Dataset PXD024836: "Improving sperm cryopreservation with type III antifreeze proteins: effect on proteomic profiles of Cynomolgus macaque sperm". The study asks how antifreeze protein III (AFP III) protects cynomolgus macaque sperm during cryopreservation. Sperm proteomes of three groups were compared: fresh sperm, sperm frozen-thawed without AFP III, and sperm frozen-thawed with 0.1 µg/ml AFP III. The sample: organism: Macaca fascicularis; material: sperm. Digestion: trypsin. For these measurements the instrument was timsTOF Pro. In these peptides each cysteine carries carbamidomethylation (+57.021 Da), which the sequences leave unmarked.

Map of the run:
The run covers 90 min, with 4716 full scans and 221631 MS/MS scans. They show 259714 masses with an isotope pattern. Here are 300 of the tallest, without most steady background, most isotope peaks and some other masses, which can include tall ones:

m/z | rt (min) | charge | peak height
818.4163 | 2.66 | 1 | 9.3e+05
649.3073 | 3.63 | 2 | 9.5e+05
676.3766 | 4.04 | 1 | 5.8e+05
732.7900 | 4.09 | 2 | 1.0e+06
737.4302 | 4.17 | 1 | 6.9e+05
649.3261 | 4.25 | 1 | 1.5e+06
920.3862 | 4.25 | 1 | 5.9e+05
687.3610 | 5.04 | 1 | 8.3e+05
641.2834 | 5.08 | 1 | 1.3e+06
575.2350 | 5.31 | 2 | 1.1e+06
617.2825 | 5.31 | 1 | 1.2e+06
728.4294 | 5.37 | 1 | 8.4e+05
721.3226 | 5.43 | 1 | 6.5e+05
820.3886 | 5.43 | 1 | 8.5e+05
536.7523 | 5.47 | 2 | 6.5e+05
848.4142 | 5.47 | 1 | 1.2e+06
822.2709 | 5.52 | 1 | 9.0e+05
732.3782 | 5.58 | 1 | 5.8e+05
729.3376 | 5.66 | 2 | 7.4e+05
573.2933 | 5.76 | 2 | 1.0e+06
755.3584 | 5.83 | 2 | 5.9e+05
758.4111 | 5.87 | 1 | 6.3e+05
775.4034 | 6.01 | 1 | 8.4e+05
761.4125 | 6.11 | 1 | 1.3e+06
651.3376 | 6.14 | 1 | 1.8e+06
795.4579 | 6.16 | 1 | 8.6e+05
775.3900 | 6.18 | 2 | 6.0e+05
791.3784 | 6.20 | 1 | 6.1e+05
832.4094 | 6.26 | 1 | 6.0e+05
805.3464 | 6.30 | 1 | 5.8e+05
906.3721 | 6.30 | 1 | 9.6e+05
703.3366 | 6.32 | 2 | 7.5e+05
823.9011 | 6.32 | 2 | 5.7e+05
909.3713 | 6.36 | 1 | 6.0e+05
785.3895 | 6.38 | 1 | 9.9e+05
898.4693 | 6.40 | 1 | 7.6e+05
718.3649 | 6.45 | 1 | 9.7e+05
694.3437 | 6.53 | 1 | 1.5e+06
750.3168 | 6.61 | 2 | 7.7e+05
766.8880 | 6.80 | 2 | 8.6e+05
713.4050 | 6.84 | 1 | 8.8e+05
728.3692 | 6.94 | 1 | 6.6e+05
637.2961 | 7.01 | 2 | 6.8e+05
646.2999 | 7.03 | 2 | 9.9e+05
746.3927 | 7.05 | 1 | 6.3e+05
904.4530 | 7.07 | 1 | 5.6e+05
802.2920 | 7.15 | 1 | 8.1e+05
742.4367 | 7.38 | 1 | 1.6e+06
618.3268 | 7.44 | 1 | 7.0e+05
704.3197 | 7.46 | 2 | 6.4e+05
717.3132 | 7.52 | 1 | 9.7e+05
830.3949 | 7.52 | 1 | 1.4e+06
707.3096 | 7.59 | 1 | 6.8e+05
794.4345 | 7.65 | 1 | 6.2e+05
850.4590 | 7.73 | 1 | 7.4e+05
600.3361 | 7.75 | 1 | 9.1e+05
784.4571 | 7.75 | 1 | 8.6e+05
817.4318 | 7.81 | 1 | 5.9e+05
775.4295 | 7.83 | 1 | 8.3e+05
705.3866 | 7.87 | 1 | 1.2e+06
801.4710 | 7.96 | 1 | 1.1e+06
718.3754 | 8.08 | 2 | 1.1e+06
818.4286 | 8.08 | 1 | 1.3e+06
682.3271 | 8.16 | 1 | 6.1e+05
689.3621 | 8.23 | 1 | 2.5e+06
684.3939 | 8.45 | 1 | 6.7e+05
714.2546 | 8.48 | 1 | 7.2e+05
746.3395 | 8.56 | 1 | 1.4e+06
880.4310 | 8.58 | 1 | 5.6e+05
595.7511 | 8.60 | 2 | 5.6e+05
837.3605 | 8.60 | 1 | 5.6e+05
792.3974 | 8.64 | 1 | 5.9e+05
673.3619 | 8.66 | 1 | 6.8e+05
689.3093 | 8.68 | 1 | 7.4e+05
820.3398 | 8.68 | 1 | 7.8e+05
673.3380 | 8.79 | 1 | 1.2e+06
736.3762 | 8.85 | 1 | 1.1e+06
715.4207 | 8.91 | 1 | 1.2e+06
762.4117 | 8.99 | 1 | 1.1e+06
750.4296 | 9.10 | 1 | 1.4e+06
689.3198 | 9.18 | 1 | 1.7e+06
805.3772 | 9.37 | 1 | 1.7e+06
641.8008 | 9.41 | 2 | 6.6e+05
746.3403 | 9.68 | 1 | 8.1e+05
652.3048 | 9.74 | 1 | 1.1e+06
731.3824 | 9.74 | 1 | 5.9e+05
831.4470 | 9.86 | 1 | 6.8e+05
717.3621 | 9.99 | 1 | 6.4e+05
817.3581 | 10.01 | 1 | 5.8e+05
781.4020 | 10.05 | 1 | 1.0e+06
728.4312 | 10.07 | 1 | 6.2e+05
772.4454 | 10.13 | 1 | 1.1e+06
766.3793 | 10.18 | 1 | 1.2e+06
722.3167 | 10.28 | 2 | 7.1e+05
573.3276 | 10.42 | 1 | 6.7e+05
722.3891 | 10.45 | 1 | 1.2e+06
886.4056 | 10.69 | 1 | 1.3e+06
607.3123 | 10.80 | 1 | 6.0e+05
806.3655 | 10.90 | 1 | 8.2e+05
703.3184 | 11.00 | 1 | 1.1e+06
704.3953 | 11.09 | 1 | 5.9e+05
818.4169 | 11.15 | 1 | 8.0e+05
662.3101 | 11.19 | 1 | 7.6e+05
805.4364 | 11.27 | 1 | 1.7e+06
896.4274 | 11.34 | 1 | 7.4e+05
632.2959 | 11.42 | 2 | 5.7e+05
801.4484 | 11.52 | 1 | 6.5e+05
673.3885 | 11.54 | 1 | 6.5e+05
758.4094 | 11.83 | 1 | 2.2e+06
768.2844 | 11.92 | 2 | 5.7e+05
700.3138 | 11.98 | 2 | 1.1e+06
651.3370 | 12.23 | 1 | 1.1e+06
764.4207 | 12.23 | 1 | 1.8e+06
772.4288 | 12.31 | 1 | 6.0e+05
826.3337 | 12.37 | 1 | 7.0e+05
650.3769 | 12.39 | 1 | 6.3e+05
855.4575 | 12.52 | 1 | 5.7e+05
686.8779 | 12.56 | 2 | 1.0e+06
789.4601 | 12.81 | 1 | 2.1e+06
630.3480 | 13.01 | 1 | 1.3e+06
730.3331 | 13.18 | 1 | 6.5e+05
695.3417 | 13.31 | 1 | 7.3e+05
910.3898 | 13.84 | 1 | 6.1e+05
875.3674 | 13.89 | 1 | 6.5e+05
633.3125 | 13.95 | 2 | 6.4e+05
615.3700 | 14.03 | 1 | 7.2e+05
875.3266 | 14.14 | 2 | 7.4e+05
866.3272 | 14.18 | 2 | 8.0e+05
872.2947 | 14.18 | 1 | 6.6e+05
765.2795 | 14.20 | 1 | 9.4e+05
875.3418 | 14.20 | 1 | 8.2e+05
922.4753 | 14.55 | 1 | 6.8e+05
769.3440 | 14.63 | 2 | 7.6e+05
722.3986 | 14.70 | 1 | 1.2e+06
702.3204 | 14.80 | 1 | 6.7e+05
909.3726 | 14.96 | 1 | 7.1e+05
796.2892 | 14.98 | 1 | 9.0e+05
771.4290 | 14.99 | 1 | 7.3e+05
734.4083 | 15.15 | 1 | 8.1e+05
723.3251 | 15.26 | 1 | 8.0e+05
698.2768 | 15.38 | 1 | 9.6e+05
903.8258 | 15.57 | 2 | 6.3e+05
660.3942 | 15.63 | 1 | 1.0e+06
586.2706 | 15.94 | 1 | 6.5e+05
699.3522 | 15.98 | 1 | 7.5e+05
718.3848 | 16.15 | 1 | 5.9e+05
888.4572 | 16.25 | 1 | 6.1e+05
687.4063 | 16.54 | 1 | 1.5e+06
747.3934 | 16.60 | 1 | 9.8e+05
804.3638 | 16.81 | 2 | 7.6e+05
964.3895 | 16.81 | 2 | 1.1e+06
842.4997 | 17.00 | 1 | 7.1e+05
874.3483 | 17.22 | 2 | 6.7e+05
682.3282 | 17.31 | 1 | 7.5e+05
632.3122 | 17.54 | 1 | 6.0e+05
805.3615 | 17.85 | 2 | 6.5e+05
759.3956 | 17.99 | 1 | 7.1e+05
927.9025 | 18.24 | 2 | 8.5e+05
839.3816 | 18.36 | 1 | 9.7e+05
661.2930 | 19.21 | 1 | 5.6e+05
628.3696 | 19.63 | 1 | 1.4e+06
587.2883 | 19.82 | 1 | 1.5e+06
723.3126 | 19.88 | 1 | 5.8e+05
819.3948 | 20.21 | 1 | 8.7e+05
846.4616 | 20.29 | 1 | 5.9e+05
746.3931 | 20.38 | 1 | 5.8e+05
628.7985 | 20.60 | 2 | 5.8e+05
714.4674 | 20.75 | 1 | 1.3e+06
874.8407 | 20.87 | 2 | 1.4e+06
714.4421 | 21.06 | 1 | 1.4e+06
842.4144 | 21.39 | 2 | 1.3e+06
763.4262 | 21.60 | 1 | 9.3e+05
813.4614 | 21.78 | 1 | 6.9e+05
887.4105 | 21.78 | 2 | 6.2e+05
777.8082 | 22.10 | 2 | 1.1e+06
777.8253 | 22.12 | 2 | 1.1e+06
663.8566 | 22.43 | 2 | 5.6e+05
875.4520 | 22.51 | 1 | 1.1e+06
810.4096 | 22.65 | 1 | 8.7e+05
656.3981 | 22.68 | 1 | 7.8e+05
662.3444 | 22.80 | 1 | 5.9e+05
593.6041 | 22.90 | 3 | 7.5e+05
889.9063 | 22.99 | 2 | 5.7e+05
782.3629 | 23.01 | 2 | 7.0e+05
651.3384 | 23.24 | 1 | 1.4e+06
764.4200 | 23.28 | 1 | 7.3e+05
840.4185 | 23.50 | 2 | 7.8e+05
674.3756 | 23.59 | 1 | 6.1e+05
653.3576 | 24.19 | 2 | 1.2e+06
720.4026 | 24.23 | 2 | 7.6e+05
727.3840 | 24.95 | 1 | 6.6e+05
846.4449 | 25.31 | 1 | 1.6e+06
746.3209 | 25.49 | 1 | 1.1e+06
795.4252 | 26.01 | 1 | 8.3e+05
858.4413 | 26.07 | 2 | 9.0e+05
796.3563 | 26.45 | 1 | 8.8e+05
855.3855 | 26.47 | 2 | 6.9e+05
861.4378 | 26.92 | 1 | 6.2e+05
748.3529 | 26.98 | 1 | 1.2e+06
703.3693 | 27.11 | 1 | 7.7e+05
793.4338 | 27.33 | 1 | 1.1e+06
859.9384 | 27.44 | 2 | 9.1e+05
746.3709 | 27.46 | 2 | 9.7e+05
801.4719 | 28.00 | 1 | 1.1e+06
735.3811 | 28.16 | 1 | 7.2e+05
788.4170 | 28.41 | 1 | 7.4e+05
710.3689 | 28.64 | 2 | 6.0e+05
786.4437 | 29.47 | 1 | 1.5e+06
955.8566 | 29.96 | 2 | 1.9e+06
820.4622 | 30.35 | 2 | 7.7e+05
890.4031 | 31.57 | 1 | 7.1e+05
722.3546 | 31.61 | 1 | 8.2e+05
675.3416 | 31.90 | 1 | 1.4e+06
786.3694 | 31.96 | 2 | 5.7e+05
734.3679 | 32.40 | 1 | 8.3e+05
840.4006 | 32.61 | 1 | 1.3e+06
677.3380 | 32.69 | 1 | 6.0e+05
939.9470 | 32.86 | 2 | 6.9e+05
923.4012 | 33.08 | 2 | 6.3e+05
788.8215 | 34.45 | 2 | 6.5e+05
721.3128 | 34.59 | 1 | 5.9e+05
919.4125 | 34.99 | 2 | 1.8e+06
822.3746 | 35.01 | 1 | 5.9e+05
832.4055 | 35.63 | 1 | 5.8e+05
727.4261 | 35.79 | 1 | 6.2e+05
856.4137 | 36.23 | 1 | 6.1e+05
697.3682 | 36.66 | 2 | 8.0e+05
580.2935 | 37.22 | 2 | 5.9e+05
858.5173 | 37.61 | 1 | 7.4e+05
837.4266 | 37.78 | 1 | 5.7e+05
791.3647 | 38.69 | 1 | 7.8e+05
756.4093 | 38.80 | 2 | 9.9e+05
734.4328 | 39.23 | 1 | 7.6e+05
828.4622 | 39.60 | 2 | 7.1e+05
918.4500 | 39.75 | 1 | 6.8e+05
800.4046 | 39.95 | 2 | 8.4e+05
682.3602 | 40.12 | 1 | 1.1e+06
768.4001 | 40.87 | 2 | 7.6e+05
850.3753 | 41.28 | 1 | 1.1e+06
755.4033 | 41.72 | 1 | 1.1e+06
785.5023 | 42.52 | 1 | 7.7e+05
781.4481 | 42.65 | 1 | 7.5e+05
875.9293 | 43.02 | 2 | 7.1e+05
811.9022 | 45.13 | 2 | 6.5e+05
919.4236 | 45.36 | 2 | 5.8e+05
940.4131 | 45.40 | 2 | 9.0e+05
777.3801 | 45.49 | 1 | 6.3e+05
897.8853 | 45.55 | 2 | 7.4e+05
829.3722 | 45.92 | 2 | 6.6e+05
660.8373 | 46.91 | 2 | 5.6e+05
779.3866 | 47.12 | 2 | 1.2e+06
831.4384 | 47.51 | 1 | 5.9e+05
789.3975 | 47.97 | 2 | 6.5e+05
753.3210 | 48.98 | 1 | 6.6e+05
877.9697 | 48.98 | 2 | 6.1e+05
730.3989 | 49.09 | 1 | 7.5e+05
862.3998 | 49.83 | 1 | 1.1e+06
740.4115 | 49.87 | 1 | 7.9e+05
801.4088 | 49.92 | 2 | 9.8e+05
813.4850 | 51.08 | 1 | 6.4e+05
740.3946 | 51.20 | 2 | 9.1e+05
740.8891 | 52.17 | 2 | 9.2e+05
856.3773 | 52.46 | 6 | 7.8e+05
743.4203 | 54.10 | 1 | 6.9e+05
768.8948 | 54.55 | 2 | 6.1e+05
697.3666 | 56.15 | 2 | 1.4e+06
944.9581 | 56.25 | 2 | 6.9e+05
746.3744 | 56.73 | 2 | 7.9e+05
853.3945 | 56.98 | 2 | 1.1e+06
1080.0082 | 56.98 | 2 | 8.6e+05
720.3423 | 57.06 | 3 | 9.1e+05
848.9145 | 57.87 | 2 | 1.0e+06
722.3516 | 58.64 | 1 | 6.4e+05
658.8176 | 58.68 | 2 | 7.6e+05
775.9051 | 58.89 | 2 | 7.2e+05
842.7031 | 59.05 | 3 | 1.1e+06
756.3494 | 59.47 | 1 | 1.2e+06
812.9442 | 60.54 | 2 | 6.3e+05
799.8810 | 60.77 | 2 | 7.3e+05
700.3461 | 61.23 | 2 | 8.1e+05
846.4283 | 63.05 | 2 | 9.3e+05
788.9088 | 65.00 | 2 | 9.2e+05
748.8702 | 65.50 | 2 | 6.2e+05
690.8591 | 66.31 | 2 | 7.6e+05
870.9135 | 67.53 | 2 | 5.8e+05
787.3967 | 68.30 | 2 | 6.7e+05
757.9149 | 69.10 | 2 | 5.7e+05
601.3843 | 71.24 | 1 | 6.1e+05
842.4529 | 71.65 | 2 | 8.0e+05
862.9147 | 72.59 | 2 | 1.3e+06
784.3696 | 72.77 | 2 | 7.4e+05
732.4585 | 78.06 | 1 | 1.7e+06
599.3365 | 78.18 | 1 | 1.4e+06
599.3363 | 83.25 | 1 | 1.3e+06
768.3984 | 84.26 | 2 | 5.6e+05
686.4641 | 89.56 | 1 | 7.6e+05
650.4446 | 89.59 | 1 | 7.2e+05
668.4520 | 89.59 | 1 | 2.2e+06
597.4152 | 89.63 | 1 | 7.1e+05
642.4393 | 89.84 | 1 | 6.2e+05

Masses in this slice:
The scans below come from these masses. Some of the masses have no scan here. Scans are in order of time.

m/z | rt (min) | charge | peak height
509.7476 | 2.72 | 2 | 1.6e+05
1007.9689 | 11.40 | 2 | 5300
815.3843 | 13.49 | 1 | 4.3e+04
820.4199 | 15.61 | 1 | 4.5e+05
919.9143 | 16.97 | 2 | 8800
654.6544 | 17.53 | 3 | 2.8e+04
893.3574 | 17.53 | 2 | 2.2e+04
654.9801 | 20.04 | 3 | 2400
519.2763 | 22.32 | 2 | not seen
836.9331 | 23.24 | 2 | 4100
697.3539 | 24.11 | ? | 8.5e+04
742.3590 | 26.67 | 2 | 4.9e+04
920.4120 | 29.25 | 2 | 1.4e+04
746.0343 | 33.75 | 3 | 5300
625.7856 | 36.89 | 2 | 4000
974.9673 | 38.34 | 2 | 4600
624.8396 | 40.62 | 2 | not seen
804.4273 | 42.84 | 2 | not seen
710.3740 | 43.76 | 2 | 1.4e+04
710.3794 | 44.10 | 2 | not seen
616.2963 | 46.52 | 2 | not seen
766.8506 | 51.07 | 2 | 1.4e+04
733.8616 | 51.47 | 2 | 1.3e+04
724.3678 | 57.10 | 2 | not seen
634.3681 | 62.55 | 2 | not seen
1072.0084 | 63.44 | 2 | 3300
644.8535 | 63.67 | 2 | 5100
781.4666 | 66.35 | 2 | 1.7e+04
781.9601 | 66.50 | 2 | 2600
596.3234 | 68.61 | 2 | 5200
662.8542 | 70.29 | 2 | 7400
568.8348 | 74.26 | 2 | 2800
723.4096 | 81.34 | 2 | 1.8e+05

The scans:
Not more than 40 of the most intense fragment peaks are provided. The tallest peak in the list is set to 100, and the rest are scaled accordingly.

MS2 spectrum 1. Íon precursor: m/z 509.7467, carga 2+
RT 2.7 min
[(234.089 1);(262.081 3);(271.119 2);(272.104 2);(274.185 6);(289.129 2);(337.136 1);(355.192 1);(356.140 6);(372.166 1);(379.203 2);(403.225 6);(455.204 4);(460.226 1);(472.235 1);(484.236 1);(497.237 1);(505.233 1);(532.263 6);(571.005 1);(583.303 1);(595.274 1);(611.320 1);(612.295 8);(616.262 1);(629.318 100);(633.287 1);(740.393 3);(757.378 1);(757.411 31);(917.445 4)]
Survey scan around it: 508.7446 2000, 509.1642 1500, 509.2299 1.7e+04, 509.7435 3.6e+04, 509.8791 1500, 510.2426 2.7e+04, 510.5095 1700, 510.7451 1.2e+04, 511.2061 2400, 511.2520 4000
Sequences that fit:
1. TCKPEEVR (prob. 0.99)
Fragment matches:
- a2, 234.089
- b2, 262.081
- y2, 274.185
- int. CK, 289.129
- int. KPE, 355.192
- int. PEE, 356.140
- b3-H2O, 372.166
- y6²⁺, 379.203
- y3, 403.225
- int. KPEE, 484.236
- y4, 532.263
- y5-H2O, 611.320
- y5-NH3, 612.295
- b5, 616.262
- y5, 629.318
- y6-NH3, 740.393
- y6, 757.411
- y7, 917.445

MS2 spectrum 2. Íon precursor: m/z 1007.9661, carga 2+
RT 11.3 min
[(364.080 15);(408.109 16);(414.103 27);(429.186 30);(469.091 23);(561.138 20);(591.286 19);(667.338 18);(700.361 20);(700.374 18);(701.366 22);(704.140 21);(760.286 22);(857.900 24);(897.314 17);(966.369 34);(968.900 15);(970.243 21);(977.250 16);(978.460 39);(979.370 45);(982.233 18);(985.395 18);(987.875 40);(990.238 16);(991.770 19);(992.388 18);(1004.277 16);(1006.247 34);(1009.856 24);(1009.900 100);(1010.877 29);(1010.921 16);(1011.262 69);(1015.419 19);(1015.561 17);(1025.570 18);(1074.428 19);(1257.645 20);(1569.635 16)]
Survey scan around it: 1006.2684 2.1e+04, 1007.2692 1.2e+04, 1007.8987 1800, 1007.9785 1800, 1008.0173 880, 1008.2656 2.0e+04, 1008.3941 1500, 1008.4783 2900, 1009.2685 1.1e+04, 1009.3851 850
Sequences that fit:
1. HYQESDKGEELGPGNVQK (prob. 0.35)
Fragment matches:
- b3, 429.186
- b6, 760.286
- y16²⁺, 857.900
- b9, 1074.428

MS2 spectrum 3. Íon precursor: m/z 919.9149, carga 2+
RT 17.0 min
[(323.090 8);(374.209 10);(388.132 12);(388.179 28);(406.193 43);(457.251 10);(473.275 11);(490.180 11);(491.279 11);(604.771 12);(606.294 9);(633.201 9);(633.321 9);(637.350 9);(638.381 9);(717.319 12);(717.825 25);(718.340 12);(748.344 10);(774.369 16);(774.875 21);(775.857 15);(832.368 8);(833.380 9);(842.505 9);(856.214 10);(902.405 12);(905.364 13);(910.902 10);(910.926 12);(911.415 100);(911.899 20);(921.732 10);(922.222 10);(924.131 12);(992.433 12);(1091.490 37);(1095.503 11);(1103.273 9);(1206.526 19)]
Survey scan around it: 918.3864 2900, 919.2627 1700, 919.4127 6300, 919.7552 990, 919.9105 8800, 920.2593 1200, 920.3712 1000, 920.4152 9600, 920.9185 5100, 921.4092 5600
Sequences that fit:
1. EYILNDTGCHYVGAAR (prob. 0.90)
Fragment matches:
- y4, 374.209
- b3-H2O, 388.179
- b3, 406.193
- y5, 473.275
- b5, 633.321
- y13²⁺, 717.319
- b6, 748.344
- b7-NH3, 832.368
- p-H2O²⁺, 910.926
- p-NH3²⁺, 911.415
- y10, 1091.490
- y11, 1206.526

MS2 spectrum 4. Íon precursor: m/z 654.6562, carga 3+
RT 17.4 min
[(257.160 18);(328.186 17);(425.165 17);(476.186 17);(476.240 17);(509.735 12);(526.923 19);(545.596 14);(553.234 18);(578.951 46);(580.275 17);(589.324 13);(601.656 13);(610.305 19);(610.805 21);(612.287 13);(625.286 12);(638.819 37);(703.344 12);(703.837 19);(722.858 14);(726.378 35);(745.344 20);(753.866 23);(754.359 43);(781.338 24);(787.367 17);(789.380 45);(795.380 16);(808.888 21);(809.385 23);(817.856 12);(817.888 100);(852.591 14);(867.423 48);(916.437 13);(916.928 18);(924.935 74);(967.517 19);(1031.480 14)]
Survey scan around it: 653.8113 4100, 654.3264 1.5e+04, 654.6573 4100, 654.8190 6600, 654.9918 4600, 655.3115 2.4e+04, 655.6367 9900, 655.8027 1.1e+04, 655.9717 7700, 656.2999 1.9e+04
Sequences that fit:
1. LDVGATEGHDLQHISNQK (prob. 0.99)
Fragment matches:
- y2-H2O, 257.160
- b3, 328.186
- y4, 476.240
- y15³⁺, 545.596
- y5, 589.324
- y10²⁺, 610.305
- y10²⁺ 13C, 610.805
- y11²⁺, 638.819
- y12²⁺, 703.344
- y6, 726.378
- y13-NH3²⁺, 745.344
- y13²⁺, 753.866
- b15²⁺, 787.367
- y14²⁺, 789.380
- y15-H2O²⁺, 808.888
- y15-NH3²⁺, 809.385
- y15²⁺, 817.888
- y16²⁺, 867.423
- y17-NH3²⁺, 916.437
- y17²⁺, 924.935
- y8, 967.517

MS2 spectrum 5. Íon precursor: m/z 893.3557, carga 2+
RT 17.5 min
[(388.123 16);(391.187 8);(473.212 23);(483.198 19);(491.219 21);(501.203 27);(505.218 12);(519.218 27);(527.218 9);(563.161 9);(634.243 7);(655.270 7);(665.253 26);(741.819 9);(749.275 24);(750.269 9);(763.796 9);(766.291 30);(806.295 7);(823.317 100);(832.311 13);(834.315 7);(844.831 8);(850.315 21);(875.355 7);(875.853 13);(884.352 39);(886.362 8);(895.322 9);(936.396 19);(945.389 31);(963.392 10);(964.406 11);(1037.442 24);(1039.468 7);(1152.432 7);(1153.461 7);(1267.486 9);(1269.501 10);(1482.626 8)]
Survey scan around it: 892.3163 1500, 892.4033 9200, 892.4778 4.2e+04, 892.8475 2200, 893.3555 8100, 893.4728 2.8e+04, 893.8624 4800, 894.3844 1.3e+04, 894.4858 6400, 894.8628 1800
Sequences that fit:
1. GCSTLDDTIGTCNDEK (prob. 0.99)
Fragment matches:
- b4-H2O, 388.123
- a5, 491.219
- b5-H2O, 501.203
- y4, 505.218
- b5, 519.218
- b6, 634.243
- y5, 665.253
- b7, 749.275
- y6, 766.291
- y7-NH3, 806.295
- y7, 823.317
- b8-H2O, 832.311
- b8, 850.315
- p-H2O²⁺, 884.352
- y8, 936.396
- b9-H2O, 945.389
- b9, 963.392
- y9, 1037.442
- y11, 1267.486

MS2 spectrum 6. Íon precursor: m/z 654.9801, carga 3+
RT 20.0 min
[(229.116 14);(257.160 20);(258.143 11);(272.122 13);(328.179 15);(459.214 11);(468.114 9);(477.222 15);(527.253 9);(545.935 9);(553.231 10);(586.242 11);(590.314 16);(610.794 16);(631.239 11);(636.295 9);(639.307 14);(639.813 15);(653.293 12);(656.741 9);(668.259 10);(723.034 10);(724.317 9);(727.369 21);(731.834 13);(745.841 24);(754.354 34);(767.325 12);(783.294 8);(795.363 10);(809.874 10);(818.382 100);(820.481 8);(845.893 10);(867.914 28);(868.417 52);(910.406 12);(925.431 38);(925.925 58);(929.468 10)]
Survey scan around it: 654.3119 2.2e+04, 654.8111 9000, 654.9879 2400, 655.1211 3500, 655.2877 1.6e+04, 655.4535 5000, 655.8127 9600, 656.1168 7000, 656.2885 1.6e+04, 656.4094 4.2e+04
Relative to scan 4, the neutral mass is about 0.97 Da heavier. Recurring here: scan 4's b3. Moved by the same mass, divided by the ion's charge: scan 4's y4 to 477.222, y10²⁺ to 610.794, y11²⁺ to 639.307, y13²⁺ to 754.354, y15²⁺ to 818.382.
Sequences that fit:
1. LDVGATEGHDLQHISN(deam)QK (prob. 0.90)
2. LDVGATEGHDLQHISNQ(deam)K (prob. 0.05)
Same sequence; the site is what is uncertain.
Fragment matches, taking the likeliest candidate:
- b2, 229.116
- y2-H2O, 257.160
- y2-NH3, 258.143
- int. DVG, 272.122
- b3, 328.179
- y4-H2O, 459.214
- y4, 477.222
- y5, 590.314
- y10²⁺, 610.794
- y11²⁺, 639.307
- y11²⁺ 13C, 639.813
- y6, 727.369
- y13-NH3²⁺, 745.841
- y13²⁺, 754.354
- y15-NH3²⁺, 809.874
- y15²⁺, 818.382
- y16²⁺, 867.914
- y16²⁺ 13C, 868.417
- y17²⁺, 925.431
- y17²⁺ 13C, 925.925

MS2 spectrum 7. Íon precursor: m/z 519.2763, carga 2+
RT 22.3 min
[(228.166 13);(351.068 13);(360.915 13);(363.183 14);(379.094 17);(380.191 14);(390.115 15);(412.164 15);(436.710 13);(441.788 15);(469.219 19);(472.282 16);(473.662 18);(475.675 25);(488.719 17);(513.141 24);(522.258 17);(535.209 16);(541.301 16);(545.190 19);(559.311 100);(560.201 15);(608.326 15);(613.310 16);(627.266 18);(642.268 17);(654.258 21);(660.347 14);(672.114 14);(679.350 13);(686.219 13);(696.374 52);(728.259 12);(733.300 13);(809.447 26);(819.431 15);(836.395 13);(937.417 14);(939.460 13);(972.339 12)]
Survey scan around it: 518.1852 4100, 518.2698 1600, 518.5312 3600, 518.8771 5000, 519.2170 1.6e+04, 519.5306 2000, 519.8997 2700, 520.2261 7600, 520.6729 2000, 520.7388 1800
Sequences that fit:
1. MPLHSPLSR (prob. 0.95)
Fragment matches:
- y4, 472.282
- y5-H2O, 541.301
- y5, 559.311
- y6-NH3, 679.350
- y6, 696.374
- y7, 809.447

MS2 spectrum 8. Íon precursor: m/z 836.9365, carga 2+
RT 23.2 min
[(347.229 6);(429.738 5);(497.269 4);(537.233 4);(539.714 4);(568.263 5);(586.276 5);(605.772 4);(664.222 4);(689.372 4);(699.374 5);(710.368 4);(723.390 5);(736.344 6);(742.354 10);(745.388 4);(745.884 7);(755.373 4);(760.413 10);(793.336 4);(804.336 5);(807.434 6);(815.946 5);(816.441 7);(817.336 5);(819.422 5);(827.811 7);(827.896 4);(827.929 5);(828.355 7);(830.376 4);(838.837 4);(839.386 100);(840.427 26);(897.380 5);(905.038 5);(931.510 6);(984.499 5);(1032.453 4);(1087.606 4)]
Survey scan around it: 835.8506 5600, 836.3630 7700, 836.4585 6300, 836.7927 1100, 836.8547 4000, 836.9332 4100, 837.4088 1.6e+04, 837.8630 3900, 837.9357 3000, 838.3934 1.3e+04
Sequences that fit:
1. ALAENSGVK(carb)ANEVISK (prob. 0.40)
Fragment matches:
- y3, 347.229
- b6-H2O, 568.263
- b6, 586.276
- y6, 689.372
- b8, 742.354
- b15-NH3²⁺, 755.373
- y7, 760.413
- p-H2O²⁺, 827.929
- y8, 931.510
- b10, 984.499
- y10, 1087.606

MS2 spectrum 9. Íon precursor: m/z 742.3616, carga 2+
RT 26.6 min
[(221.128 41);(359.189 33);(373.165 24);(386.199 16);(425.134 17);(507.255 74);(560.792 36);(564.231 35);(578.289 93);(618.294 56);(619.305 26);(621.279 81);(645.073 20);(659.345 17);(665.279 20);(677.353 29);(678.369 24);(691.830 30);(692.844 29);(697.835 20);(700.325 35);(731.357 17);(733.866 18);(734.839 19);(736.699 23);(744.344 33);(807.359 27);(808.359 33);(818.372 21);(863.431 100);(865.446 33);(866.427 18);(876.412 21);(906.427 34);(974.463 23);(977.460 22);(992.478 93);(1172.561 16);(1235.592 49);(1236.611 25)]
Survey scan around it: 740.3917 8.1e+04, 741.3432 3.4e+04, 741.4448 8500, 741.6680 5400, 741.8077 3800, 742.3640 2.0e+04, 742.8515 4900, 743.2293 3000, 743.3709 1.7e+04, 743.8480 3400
Sequences that fit:
1. TFDKEWVAMQTK (prob. 0.99)
Fragment matches:
- a2, 221.128
- y3-NH3, 359.189
- int. DKE, 373.165
- y4, 507.255
- y9²⁺, 560.792
- y5, 578.289
- y10²⁺, 618.294
- b5, 621.279
- y6-H2O, 659.345
- y6, 677.353
- y11²⁺, 691.830
- b6, 807.359
- y7, 863.431
- b7, 906.427
- y8-H2O, 974.463
- b8, 977.460
- y8, 992.478
- y10, 1235.592

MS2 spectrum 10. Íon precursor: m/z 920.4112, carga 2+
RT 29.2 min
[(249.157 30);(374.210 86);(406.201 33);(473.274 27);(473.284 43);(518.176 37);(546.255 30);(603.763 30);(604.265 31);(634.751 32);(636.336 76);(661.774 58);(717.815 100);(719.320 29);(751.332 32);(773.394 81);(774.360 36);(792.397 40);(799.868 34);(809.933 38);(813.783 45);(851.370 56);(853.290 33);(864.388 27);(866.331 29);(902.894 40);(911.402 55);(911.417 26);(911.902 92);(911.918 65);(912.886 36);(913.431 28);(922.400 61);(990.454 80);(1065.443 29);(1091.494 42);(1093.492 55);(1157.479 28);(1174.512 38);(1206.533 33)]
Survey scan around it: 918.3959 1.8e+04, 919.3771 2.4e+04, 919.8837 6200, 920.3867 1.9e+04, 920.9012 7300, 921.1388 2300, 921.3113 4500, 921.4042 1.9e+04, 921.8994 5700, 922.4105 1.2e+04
Compared with scan 3, this peptide measures about 0.99 Da heavier. Recurring here: scan 3's b3, y4, y5, y10 and y11. Shifted by that mass, divided by the ion's charge: that scan's y13²⁺ to 717.815.
Sequences that fit:
1. EYILN(deam)DTGCHYVGAAR (prob. 0.98)
Fragment matches:
- y4, 374.210
- b3, 406.201
- y5, 473.284
- int. GCHY, 518.176
- y10²⁺, 546.255
- y11²⁺, 603.763
- y11²⁺ 13C, 604.265
- y6, 636.336
- y13²⁺, 717.815
- y7, 773.394
- y14²⁺, 774.360
- p-H2O²⁺, 911.417
- p-NH3²⁺, 911.902
- y9, 990.454
- y10, 1091.494
- y11, 1206.533

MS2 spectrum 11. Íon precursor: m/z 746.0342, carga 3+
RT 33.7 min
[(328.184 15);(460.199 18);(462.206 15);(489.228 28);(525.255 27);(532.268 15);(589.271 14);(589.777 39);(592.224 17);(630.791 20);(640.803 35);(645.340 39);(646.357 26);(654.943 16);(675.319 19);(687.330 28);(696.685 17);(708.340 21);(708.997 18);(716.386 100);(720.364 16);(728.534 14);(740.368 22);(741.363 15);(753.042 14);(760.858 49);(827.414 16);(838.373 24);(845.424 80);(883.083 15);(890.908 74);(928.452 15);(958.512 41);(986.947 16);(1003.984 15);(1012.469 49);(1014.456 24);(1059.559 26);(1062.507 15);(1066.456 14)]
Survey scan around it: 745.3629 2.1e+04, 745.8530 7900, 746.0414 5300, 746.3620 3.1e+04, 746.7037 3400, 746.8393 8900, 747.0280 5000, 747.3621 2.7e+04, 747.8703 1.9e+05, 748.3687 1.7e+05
Sequences that fit:
1. IVDKPGDHDAETLEAIAENAK (prob. 0.90)
Fragment matches:
- b3, 328.184
- b9²⁺, 489.228
- y5, 532.268
- b11²⁺, 589.271
- b12-H2O²⁺, 630.791
- y19³⁺, 675.319
- b13-H2O²⁺, 687.330
- y20³⁺, 708.340
- y7, 716.386
- b14²⁺, 760.858
- y8-H2O, 827.414
- y8, 845.424
- y17²⁺, 890.908
- y9, 958.512
- y19²⁺, 1012.469
- y10, 1059.559

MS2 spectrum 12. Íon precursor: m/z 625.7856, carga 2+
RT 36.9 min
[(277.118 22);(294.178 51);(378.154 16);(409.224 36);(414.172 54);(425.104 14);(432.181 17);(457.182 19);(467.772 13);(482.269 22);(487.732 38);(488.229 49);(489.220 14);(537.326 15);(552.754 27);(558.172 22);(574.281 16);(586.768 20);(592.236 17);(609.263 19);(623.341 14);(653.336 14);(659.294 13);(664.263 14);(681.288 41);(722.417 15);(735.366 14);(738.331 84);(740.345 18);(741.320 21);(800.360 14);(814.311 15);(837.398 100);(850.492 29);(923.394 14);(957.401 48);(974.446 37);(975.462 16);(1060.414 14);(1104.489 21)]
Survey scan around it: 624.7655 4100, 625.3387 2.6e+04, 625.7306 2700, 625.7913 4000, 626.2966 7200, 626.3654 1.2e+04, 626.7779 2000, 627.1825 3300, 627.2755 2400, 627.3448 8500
Sequences that fit:
1. FEHVNNTDFK (prob. 0.99)
Fragment matches:
- b2, 277.118
- y2, 294.178
- b3, 414.172
- y8²⁺, 487.732
- b5-H2O, 609.263
- y6, 738.331
- b6, 741.320
- y7, 837.398
- b8, 957.401
- y8, 974.446

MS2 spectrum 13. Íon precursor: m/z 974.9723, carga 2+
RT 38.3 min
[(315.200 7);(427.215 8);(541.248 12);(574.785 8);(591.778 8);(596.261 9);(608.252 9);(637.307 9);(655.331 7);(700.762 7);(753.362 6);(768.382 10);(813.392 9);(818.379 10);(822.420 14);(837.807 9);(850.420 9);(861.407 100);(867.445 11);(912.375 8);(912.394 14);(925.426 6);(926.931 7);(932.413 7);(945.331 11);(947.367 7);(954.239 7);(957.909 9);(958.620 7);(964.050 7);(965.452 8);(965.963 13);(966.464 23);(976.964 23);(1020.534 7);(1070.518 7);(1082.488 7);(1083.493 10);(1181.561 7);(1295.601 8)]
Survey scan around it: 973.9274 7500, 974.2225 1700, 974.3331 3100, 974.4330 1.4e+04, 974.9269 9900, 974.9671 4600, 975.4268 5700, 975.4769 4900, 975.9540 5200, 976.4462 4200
Sequences that fit:
1. QVPSELGGVGLCNTQYAR (prob. 0.90)
Fragment matches:
- int. PSEL, 427.215
- b5, 541.248
- b6-NH3, 637.307
- b8, 768.382
- b9-NH3, 850.420
- y16²⁺, 861.407
- b9, 867.445
- y7, 912.394
- p-H2O²⁺, 965.963
- p-NH3²⁺, 966.464
- b11-NH3, 1020.534
- y9, 1082.488
- y10, 1181.561
- y12, 1295.601

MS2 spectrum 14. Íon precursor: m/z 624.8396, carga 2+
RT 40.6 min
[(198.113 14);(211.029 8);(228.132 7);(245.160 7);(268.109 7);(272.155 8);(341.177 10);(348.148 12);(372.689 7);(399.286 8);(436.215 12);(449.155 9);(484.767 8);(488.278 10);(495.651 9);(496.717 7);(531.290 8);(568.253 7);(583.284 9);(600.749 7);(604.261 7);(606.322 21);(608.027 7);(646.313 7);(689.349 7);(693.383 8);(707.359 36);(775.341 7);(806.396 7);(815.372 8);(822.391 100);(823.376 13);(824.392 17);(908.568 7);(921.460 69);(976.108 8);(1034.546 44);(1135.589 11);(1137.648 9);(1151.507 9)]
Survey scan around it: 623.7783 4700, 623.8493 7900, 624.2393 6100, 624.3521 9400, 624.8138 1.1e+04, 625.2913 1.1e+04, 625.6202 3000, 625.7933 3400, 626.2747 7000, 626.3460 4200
Sequences that fit:
1. LTIVDTGIGMTK (prob. 0.50)
2. LTLVDTGIGMTK (prob. 0.50)
I/L variants: identical fragment masses.
Fragment matches, taking the likeliest candidate:
- int. GIG, 228.132
- int. TGI, 272.155
- y4, 436.215
- y5-H2O, 531.290
- y6, 606.322
- y7-H2O, 689.349
- y7, 707.359
- y8, 822.391
- y9, 921.460
- y10, 1034.546
- y11, 1135.589

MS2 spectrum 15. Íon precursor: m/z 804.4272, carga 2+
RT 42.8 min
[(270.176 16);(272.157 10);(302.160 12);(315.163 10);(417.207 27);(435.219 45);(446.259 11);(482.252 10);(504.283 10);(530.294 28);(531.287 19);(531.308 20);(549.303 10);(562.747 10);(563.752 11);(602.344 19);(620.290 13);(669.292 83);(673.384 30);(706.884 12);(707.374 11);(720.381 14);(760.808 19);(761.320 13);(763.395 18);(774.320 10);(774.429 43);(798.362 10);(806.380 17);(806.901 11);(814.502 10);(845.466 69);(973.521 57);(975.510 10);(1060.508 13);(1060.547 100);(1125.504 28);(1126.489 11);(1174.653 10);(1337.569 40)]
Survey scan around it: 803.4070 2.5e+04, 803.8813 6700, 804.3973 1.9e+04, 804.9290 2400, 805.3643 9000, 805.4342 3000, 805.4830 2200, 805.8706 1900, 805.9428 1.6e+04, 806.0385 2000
Sequences that fit:
1. GIYTISQATAAGDVIK (prob. 0.99)
Fragment matches:
- int. ATAA, 315.163
- b4-H2O, 417.207
- b4, 435.219
- b5-H2O, 530.294
- y5, 531.308
- y6, 602.344
- y7, 673.384
- b7, 763.395
- y8, 774.429
- y9, 845.466
- y10, 973.521
- b11-NH3, 1060.508
- y11, 1060.547

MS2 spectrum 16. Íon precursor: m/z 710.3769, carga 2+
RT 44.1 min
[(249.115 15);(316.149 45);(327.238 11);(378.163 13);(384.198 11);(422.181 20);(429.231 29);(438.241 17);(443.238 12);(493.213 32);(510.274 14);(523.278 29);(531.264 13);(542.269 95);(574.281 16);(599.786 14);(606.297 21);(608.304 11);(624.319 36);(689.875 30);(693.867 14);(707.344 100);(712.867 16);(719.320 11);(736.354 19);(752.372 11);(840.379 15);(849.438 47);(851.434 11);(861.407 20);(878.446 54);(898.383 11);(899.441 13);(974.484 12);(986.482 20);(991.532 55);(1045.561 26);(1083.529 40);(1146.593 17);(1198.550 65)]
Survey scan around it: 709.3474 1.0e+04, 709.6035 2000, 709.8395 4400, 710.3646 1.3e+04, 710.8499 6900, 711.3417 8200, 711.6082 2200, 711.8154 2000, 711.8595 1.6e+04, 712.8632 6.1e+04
Sequences that fit:
1. SEVLLK(carb)TLASCR (prob. 0.90)
Fragment matches:
- b3, 316.149
- y3, 422.181
- b4, 429.231
- y4, 493.213
- y5, 606.297
- y6, 707.344
- y7-NH3, 861.407
- y7, 878.446
- y8, 991.532

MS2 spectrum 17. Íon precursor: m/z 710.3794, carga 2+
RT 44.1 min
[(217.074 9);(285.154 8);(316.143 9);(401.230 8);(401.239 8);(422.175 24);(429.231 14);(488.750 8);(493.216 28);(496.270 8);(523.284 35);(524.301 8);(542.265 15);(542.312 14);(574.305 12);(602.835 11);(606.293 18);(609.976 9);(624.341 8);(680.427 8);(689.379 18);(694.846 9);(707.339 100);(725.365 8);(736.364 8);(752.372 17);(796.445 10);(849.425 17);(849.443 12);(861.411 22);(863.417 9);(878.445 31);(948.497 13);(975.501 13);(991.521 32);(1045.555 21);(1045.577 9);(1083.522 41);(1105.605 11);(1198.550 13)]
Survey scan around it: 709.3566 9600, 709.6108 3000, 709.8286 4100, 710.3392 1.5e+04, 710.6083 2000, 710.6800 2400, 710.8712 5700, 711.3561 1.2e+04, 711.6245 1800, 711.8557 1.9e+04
The same precursor as scan 16 and at about the same time. The peaks in common include scan 16's b3, b4, y3, y4, y5, y6, y7 and y8.
Sequences that fit:
1. SEVLLK(carb)TLASCR (prob. 0.90)
Fragment matches:
- b3, 316.143
- y3, 422.175
- b4, 429.231
- y4, 493.216
- y8²⁺, 496.270
- b5-H2O, 524.301
- b5, 542.312
- y5, 606.293
- y6, 707.339
- b7-H2O, 796.445
- y7-NH3, 861.411
- y7, 878.445
- y8, 991.521

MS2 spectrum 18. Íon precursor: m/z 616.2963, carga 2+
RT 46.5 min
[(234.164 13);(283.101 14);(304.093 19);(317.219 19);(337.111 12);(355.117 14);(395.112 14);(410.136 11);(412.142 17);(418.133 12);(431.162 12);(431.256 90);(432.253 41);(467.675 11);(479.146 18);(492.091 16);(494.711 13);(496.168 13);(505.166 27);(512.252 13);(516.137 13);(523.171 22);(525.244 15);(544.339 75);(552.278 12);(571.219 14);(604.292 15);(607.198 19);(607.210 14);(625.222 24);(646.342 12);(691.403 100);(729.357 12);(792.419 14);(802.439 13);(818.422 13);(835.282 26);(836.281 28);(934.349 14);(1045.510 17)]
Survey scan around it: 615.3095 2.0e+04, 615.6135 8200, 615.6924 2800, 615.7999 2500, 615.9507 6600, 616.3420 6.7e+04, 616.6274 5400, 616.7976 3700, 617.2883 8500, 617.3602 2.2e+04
Sequences that fit: none found

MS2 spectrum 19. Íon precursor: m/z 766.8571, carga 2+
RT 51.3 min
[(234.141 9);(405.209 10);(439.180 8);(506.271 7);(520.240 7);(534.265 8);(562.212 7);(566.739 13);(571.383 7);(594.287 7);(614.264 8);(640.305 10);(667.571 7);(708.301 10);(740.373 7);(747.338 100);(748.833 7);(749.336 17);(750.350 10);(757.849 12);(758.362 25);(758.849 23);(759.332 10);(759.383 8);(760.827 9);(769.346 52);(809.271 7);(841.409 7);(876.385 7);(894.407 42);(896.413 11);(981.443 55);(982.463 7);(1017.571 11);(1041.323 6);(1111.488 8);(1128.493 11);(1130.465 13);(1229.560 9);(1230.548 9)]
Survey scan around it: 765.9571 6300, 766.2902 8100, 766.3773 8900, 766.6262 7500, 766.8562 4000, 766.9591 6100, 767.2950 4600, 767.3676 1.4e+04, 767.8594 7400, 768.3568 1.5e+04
Sequences that fit:
1. VGFTFSFPCQQSK (prob. 0.99)
Fragment matches:
- y2, 234.141
- b4, 405.209
- b5-H2O, 534.265
- y6, 747.338
- p-H2O²⁺, 757.849
- p-NH3²⁺, 758.362
- y7-H2O, 876.385
- y7, 894.407
- y8, 981.443
- y9-NH3, 1111.488
- y9, 1128.493
- y10, 1229.560

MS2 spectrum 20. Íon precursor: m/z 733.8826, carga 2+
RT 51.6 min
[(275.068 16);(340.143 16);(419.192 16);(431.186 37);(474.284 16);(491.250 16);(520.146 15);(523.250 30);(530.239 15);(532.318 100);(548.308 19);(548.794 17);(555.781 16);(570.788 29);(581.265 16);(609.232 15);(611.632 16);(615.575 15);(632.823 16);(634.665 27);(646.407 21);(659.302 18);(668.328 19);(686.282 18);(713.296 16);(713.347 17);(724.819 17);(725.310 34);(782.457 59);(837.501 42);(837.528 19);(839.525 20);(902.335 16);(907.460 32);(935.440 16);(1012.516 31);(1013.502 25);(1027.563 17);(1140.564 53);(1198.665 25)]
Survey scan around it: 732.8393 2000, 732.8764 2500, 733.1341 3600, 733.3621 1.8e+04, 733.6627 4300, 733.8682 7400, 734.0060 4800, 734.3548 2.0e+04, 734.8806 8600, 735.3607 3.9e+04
Sequences that fit:
1. GGVIQDDHIPFLR (prob. 0.65)
Fragment matches:
- y4, 532.318
- y9²⁺, 570.788
- y6, 782.457
- b9, 935.440
- y8, 1012.516
- y9, 1140.564

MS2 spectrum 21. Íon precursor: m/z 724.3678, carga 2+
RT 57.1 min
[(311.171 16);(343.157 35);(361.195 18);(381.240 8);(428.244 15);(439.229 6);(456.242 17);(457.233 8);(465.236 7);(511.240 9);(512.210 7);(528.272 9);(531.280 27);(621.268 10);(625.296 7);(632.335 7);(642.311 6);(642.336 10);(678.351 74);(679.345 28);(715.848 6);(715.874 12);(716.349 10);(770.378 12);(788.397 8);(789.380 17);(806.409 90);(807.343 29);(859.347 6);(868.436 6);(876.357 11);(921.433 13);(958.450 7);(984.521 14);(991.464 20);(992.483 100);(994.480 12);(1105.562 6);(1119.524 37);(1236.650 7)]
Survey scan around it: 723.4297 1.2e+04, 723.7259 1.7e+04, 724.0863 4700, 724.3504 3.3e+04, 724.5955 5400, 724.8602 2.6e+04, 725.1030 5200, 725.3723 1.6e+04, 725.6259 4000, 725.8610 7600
Sequences that fit:
1. IDNLWQFENLR (prob. 0.99)
Fragment matches:
- b3, 343.157
- a4, 428.244
- b4, 456.242
- y4, 531.280
- b5-NH3, 625.296
- b5, 642.311
- y5, 678.351
- p-NH3²⁺, 715.848
- p-NH3²⁺ 13C, 716.349
- b6, 770.378
- y6-H2O, 788.397
- y6-NH3, 789.380
- y6, 806.409
- y7, 992.483
- y8, 1105.562
Probable second peptide in the scan: NTLQAIWMMDPK (2+, m/z 724.35): b4 457.233, b5 528.272, y5 621.268, y6 807.343, y8 991.464, y9 1119.524

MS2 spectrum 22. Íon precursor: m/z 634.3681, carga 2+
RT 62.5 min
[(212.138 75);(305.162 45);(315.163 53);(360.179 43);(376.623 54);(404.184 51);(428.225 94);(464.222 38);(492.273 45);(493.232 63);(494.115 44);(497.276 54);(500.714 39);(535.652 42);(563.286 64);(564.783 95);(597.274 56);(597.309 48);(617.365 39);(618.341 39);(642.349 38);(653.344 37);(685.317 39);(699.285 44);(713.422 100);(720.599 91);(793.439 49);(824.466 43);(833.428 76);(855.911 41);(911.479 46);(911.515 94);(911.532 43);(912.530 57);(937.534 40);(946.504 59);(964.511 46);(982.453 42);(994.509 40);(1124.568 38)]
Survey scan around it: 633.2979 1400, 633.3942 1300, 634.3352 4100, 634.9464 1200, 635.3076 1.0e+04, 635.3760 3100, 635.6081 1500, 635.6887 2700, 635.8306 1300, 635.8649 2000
Sequences that fit:
1. ALEIQWGIPIK (prob. 0.45)
Fragment matches:
- y6, 713.422
- y7-NH3, 824.466
- b8, 911.515
- y8-NH3, 937.534

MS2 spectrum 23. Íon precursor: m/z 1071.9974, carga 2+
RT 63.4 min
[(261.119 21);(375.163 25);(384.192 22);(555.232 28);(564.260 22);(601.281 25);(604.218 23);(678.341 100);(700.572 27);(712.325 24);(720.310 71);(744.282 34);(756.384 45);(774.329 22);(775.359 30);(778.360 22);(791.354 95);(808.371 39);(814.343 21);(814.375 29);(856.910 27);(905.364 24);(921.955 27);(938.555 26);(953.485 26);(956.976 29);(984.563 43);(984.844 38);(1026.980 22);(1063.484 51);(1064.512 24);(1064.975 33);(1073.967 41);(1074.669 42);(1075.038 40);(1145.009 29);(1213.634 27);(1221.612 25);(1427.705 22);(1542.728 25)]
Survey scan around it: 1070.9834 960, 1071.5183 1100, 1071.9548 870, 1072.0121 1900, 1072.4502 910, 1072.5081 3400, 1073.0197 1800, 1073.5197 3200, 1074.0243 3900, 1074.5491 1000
Sequences that fit:
1. TNLDEFAMGSGSTDGIFGPVK (prob. 0.60)
Fragment matches:
- b5-H2O, 555.232
- b6, 720.310
- b7-NH3, 774.329
- b7, 791.354
- b8-NH3, 905.364
- p-NH3²⁺, 1063.484
- y13, 1221.612

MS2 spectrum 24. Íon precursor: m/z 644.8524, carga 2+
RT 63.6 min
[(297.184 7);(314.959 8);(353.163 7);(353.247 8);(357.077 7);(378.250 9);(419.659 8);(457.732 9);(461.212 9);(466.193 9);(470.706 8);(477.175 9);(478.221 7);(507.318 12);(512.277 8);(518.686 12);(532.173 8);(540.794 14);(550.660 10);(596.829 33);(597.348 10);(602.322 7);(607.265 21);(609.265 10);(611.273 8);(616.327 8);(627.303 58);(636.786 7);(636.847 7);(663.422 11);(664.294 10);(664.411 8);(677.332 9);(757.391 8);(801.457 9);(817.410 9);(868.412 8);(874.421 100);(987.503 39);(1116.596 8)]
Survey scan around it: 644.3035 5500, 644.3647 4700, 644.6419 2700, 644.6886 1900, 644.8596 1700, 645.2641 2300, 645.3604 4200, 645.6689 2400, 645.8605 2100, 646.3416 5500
Sequences that fit:
1. KYEADPIGIIGL (prob. 0.50)
Fragment matches:
- b5, 607.265
- b7, 817.410
- b8, 874.421
- b9, 987.503

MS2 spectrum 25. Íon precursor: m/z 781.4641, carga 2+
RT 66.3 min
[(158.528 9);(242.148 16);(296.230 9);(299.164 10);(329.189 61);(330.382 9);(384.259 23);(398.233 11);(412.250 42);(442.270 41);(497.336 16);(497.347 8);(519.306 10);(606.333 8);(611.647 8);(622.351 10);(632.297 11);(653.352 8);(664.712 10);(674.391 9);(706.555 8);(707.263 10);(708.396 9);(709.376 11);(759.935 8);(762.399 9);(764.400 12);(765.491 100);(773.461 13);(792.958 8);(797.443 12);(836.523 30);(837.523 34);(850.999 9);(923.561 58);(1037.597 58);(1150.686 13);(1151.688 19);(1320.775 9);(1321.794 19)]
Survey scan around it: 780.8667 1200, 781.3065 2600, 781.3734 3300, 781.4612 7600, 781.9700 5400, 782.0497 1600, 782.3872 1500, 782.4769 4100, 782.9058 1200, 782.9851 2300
Sequences that fit:
1. LQGLLNSAPLLLPGR (prob. 0.99)
Fragment matches:
- b2, 242.148
- b3, 299.164
- y3, 329.189
- int. GLLN, 398.233
- b4, 412.250
- y4, 442.270
- y10²⁺, 519.306
- b6-NH3, 622.351
- b7-H2O, 708.396
- b7-NH3, 709.376
- y7, 765.491
- b8, 797.443
- y8, 836.523
- y9, 923.561
- y10, 1037.597
- y11, 1150.686
- y13, 1320.775

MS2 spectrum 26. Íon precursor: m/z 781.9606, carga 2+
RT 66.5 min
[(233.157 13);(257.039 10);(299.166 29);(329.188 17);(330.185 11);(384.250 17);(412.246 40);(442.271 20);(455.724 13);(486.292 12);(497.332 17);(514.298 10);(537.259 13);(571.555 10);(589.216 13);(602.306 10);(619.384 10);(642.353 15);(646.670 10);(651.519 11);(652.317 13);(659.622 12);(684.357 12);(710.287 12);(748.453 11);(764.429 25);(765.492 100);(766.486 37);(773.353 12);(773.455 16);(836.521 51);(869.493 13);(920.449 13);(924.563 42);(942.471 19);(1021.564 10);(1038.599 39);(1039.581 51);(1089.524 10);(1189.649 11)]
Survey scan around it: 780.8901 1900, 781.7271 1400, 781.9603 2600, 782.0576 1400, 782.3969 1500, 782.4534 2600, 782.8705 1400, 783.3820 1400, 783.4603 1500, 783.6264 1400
Against scan 25, the neutral mass is about 0.99 Da heavier. Recurring here: that scan's b3, b4, y3, y4, y7 and y8.
Sequences that fit:
1. LQGLLN(deam)SAPLLLPGR (prob. 0.70)
2. LQGLLNSAPLLLPGR with an M+1 precursor (prob. 0.05)
Either deamidation, or the instrument picked a heavier isotope.
Fragment matches, taking the likeliest candidate:
- b3, 299.166
- y3, 329.188
- b4, 412.246
- y4, 442.271
- y7-NH3, 748.453
- y7, 765.492
- y8, 836.521
- y10-NH3, 1021.564

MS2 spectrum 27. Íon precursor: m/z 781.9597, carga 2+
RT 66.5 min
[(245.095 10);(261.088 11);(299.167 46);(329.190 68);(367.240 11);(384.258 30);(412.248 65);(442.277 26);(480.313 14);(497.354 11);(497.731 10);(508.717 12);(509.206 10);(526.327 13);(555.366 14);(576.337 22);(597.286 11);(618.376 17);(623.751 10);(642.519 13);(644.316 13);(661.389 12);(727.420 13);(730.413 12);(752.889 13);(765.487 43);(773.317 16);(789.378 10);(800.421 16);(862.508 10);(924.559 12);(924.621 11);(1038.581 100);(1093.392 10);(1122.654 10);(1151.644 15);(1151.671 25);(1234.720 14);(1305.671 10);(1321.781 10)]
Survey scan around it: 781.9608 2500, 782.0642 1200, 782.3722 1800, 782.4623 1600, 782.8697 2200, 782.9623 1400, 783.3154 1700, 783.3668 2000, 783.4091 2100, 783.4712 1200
Against scan 25, this peptide measures about 0.99 Da heavier. Shared peaks include scan 25's b3, b4, y3, y4 and y7. Moved by the same mass: scan 25's y10 to 1038.581, y11 to 1151.671, y13 to 1321.781.
Sequences that fit:
1. LQGLLN(deam)SAPLLLPGR (prob. 0.95)
Fragment matches:
- b3, 299.167
- y3, 329.190
- a4, 384.258
- b4, 412.248
- y4, 442.277
- y5, 555.366
- y11²⁺, 576.337
- y13²⁺, 661.389
- y7, 765.487
- y10, 1038.581
- y11, 1151.671
- b12, 1234.720
- y13, 1321.781

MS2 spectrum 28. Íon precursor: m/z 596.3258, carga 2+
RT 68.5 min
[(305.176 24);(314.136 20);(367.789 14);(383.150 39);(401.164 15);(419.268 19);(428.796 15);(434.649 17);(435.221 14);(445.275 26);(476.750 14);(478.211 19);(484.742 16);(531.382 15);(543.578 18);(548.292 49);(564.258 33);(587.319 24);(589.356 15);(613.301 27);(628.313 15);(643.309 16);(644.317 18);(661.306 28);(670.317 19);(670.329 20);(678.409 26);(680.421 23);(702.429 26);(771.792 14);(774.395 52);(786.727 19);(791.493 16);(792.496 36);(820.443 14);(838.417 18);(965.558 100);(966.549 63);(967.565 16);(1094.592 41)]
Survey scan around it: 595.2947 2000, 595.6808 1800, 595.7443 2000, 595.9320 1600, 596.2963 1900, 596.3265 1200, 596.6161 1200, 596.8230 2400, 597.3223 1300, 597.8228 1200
Sequences that fit:
1. PESSLFIIASK (prob. 0.99)
Fragment matches:
- y3, 305.176
- b3, 314.136
- b4-H2O, 383.150
- b4, 401.164
- int. SSLF, 435.221
- int. FIIA, 445.275
- p-H2O²⁺, 587.319
- b6-H2O, 643.309
- b6, 661.306
- y6, 678.409
- b7, 774.395
- y7, 791.493
- y9, 965.558
- y10, 1094.592

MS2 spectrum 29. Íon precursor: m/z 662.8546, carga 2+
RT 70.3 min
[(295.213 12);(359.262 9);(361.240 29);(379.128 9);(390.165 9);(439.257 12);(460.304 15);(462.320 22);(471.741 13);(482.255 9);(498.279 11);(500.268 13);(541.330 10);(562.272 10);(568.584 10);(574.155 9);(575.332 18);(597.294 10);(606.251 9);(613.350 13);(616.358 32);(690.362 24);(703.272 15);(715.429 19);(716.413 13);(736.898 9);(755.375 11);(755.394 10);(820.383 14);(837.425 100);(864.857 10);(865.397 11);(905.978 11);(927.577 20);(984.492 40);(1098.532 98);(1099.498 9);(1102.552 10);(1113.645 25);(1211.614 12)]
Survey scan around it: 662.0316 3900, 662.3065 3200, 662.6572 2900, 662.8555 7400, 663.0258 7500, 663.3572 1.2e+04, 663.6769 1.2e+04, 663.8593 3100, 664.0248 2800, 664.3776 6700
Sequences that fit:
1. ILNFFDDVLTK (prob. 0.99)
Fragment matches:
- y3, 361.240
- y4, 460.304
- y5, 575.332
- y6, 690.362
- y7, 837.425
- b7, 865.397
- y8, 984.492
- y9, 1098.532
- y10, 1211.614

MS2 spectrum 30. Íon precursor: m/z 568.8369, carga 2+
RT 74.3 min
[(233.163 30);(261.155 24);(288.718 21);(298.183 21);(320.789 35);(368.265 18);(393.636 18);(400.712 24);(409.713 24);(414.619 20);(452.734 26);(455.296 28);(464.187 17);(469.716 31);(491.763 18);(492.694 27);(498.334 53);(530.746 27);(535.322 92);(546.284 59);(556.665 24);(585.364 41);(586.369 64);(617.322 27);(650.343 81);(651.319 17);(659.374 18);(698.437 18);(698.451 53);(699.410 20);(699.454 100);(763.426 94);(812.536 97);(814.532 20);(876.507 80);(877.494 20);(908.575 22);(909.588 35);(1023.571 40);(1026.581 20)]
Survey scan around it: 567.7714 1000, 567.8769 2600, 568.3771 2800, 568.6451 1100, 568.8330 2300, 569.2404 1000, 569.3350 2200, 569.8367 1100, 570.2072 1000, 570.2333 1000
Sequences that fit:
1. LFLIDFGLAK (prob. 0.90)
Fragment matches:
- a2, 233.163
- b2, 261.155
- y5, 535.322
- y6, 650.343
- y7, 763.426
- y8, 876.507
- y9, 1023.571

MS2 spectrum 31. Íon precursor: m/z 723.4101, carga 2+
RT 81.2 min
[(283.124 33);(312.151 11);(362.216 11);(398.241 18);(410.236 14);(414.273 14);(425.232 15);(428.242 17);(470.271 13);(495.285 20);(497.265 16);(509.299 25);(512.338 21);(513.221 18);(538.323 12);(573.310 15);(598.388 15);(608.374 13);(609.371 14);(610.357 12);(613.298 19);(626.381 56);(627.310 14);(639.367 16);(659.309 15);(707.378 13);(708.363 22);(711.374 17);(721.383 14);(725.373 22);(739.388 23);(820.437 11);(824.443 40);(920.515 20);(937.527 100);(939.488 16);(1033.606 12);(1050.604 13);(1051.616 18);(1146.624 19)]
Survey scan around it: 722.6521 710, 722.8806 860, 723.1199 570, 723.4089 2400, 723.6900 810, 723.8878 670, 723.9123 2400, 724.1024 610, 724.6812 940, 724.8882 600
Sequences that fit:
1. ILVVSNPVDILTY (prob. 0.65)
2. IIVVSNPVDILTY (prob. 0.15)
I/L variants: identical fragment masses.
Fragment matches, taking the likeliest candidate:
- y2, 283.124
- int. PVD, 312.151
- int. PVDI, 425.232
- y4, 509.299
- b5, 512.338
- a6, 598.388
- b6-H2O, 608.374
- b6, 626.381
- int. PVDILT, 639.367
- y7, 820.437
- b9, 937.527
- b10, 1050.604

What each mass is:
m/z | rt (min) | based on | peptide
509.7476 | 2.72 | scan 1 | TCKPEEVR
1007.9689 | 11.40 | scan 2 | HYQESDKGEELGPGNVQK (only a guess)
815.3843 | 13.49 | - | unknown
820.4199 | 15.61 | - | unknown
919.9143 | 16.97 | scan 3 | EYILNDTGCHYVGAAR
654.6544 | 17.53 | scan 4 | LDVGATEGHDLQHISNQK
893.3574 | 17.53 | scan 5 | GCSTLDDTIGTCNDEK
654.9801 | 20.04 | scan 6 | LDVGATEGHDLQHISN(deam)QK (site uncertain)
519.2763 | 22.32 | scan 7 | MPLHSPLSR
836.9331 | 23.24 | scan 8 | ALAENSGVK(carb)ANEVISK (only a guess)
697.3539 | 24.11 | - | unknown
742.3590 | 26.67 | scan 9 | TFDKEWVAMQTK
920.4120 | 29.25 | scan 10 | EYILN(deam)DTGCHYVGAAR
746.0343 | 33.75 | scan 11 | IVDKPGDHDAETLEAIAENAK
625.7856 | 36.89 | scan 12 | FEHVNNTDFK
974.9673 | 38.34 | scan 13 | QVPSELGGVGLCNTQYAR
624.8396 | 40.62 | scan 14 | LTIVDTGIGMTK (I or L uncertain)
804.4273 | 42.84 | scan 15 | GIYTISQATAAGDVIK
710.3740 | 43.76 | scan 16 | SEVLLK(carb)TLASCR
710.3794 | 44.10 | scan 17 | SEVLLK(carb)TLASCR
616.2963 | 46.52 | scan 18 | unknown
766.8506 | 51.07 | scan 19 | VGFTFSFPCQQSK
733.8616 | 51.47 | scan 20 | GGVIQDDHIPFLR (uncertain)
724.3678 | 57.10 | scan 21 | IDNLWQFENLR
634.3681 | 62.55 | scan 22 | ALEIQWGIPIK (only a guess)
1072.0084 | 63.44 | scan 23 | TNLDEFAMGSGSTDGIFGPVK (uncertain)
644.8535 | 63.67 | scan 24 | KYEADPIGIIGL (only a guess)
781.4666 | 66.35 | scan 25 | LQGLLNSAPLLLPGR
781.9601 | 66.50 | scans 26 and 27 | LQGLLN(deam)SAPLLLPGR
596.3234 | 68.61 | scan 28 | PESSLFIIASK
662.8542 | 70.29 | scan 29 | ILNFFDDVLTK
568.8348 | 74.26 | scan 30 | LFLIDFGLAK
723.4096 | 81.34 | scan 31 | ILVVSNPVDILTY (uncertain)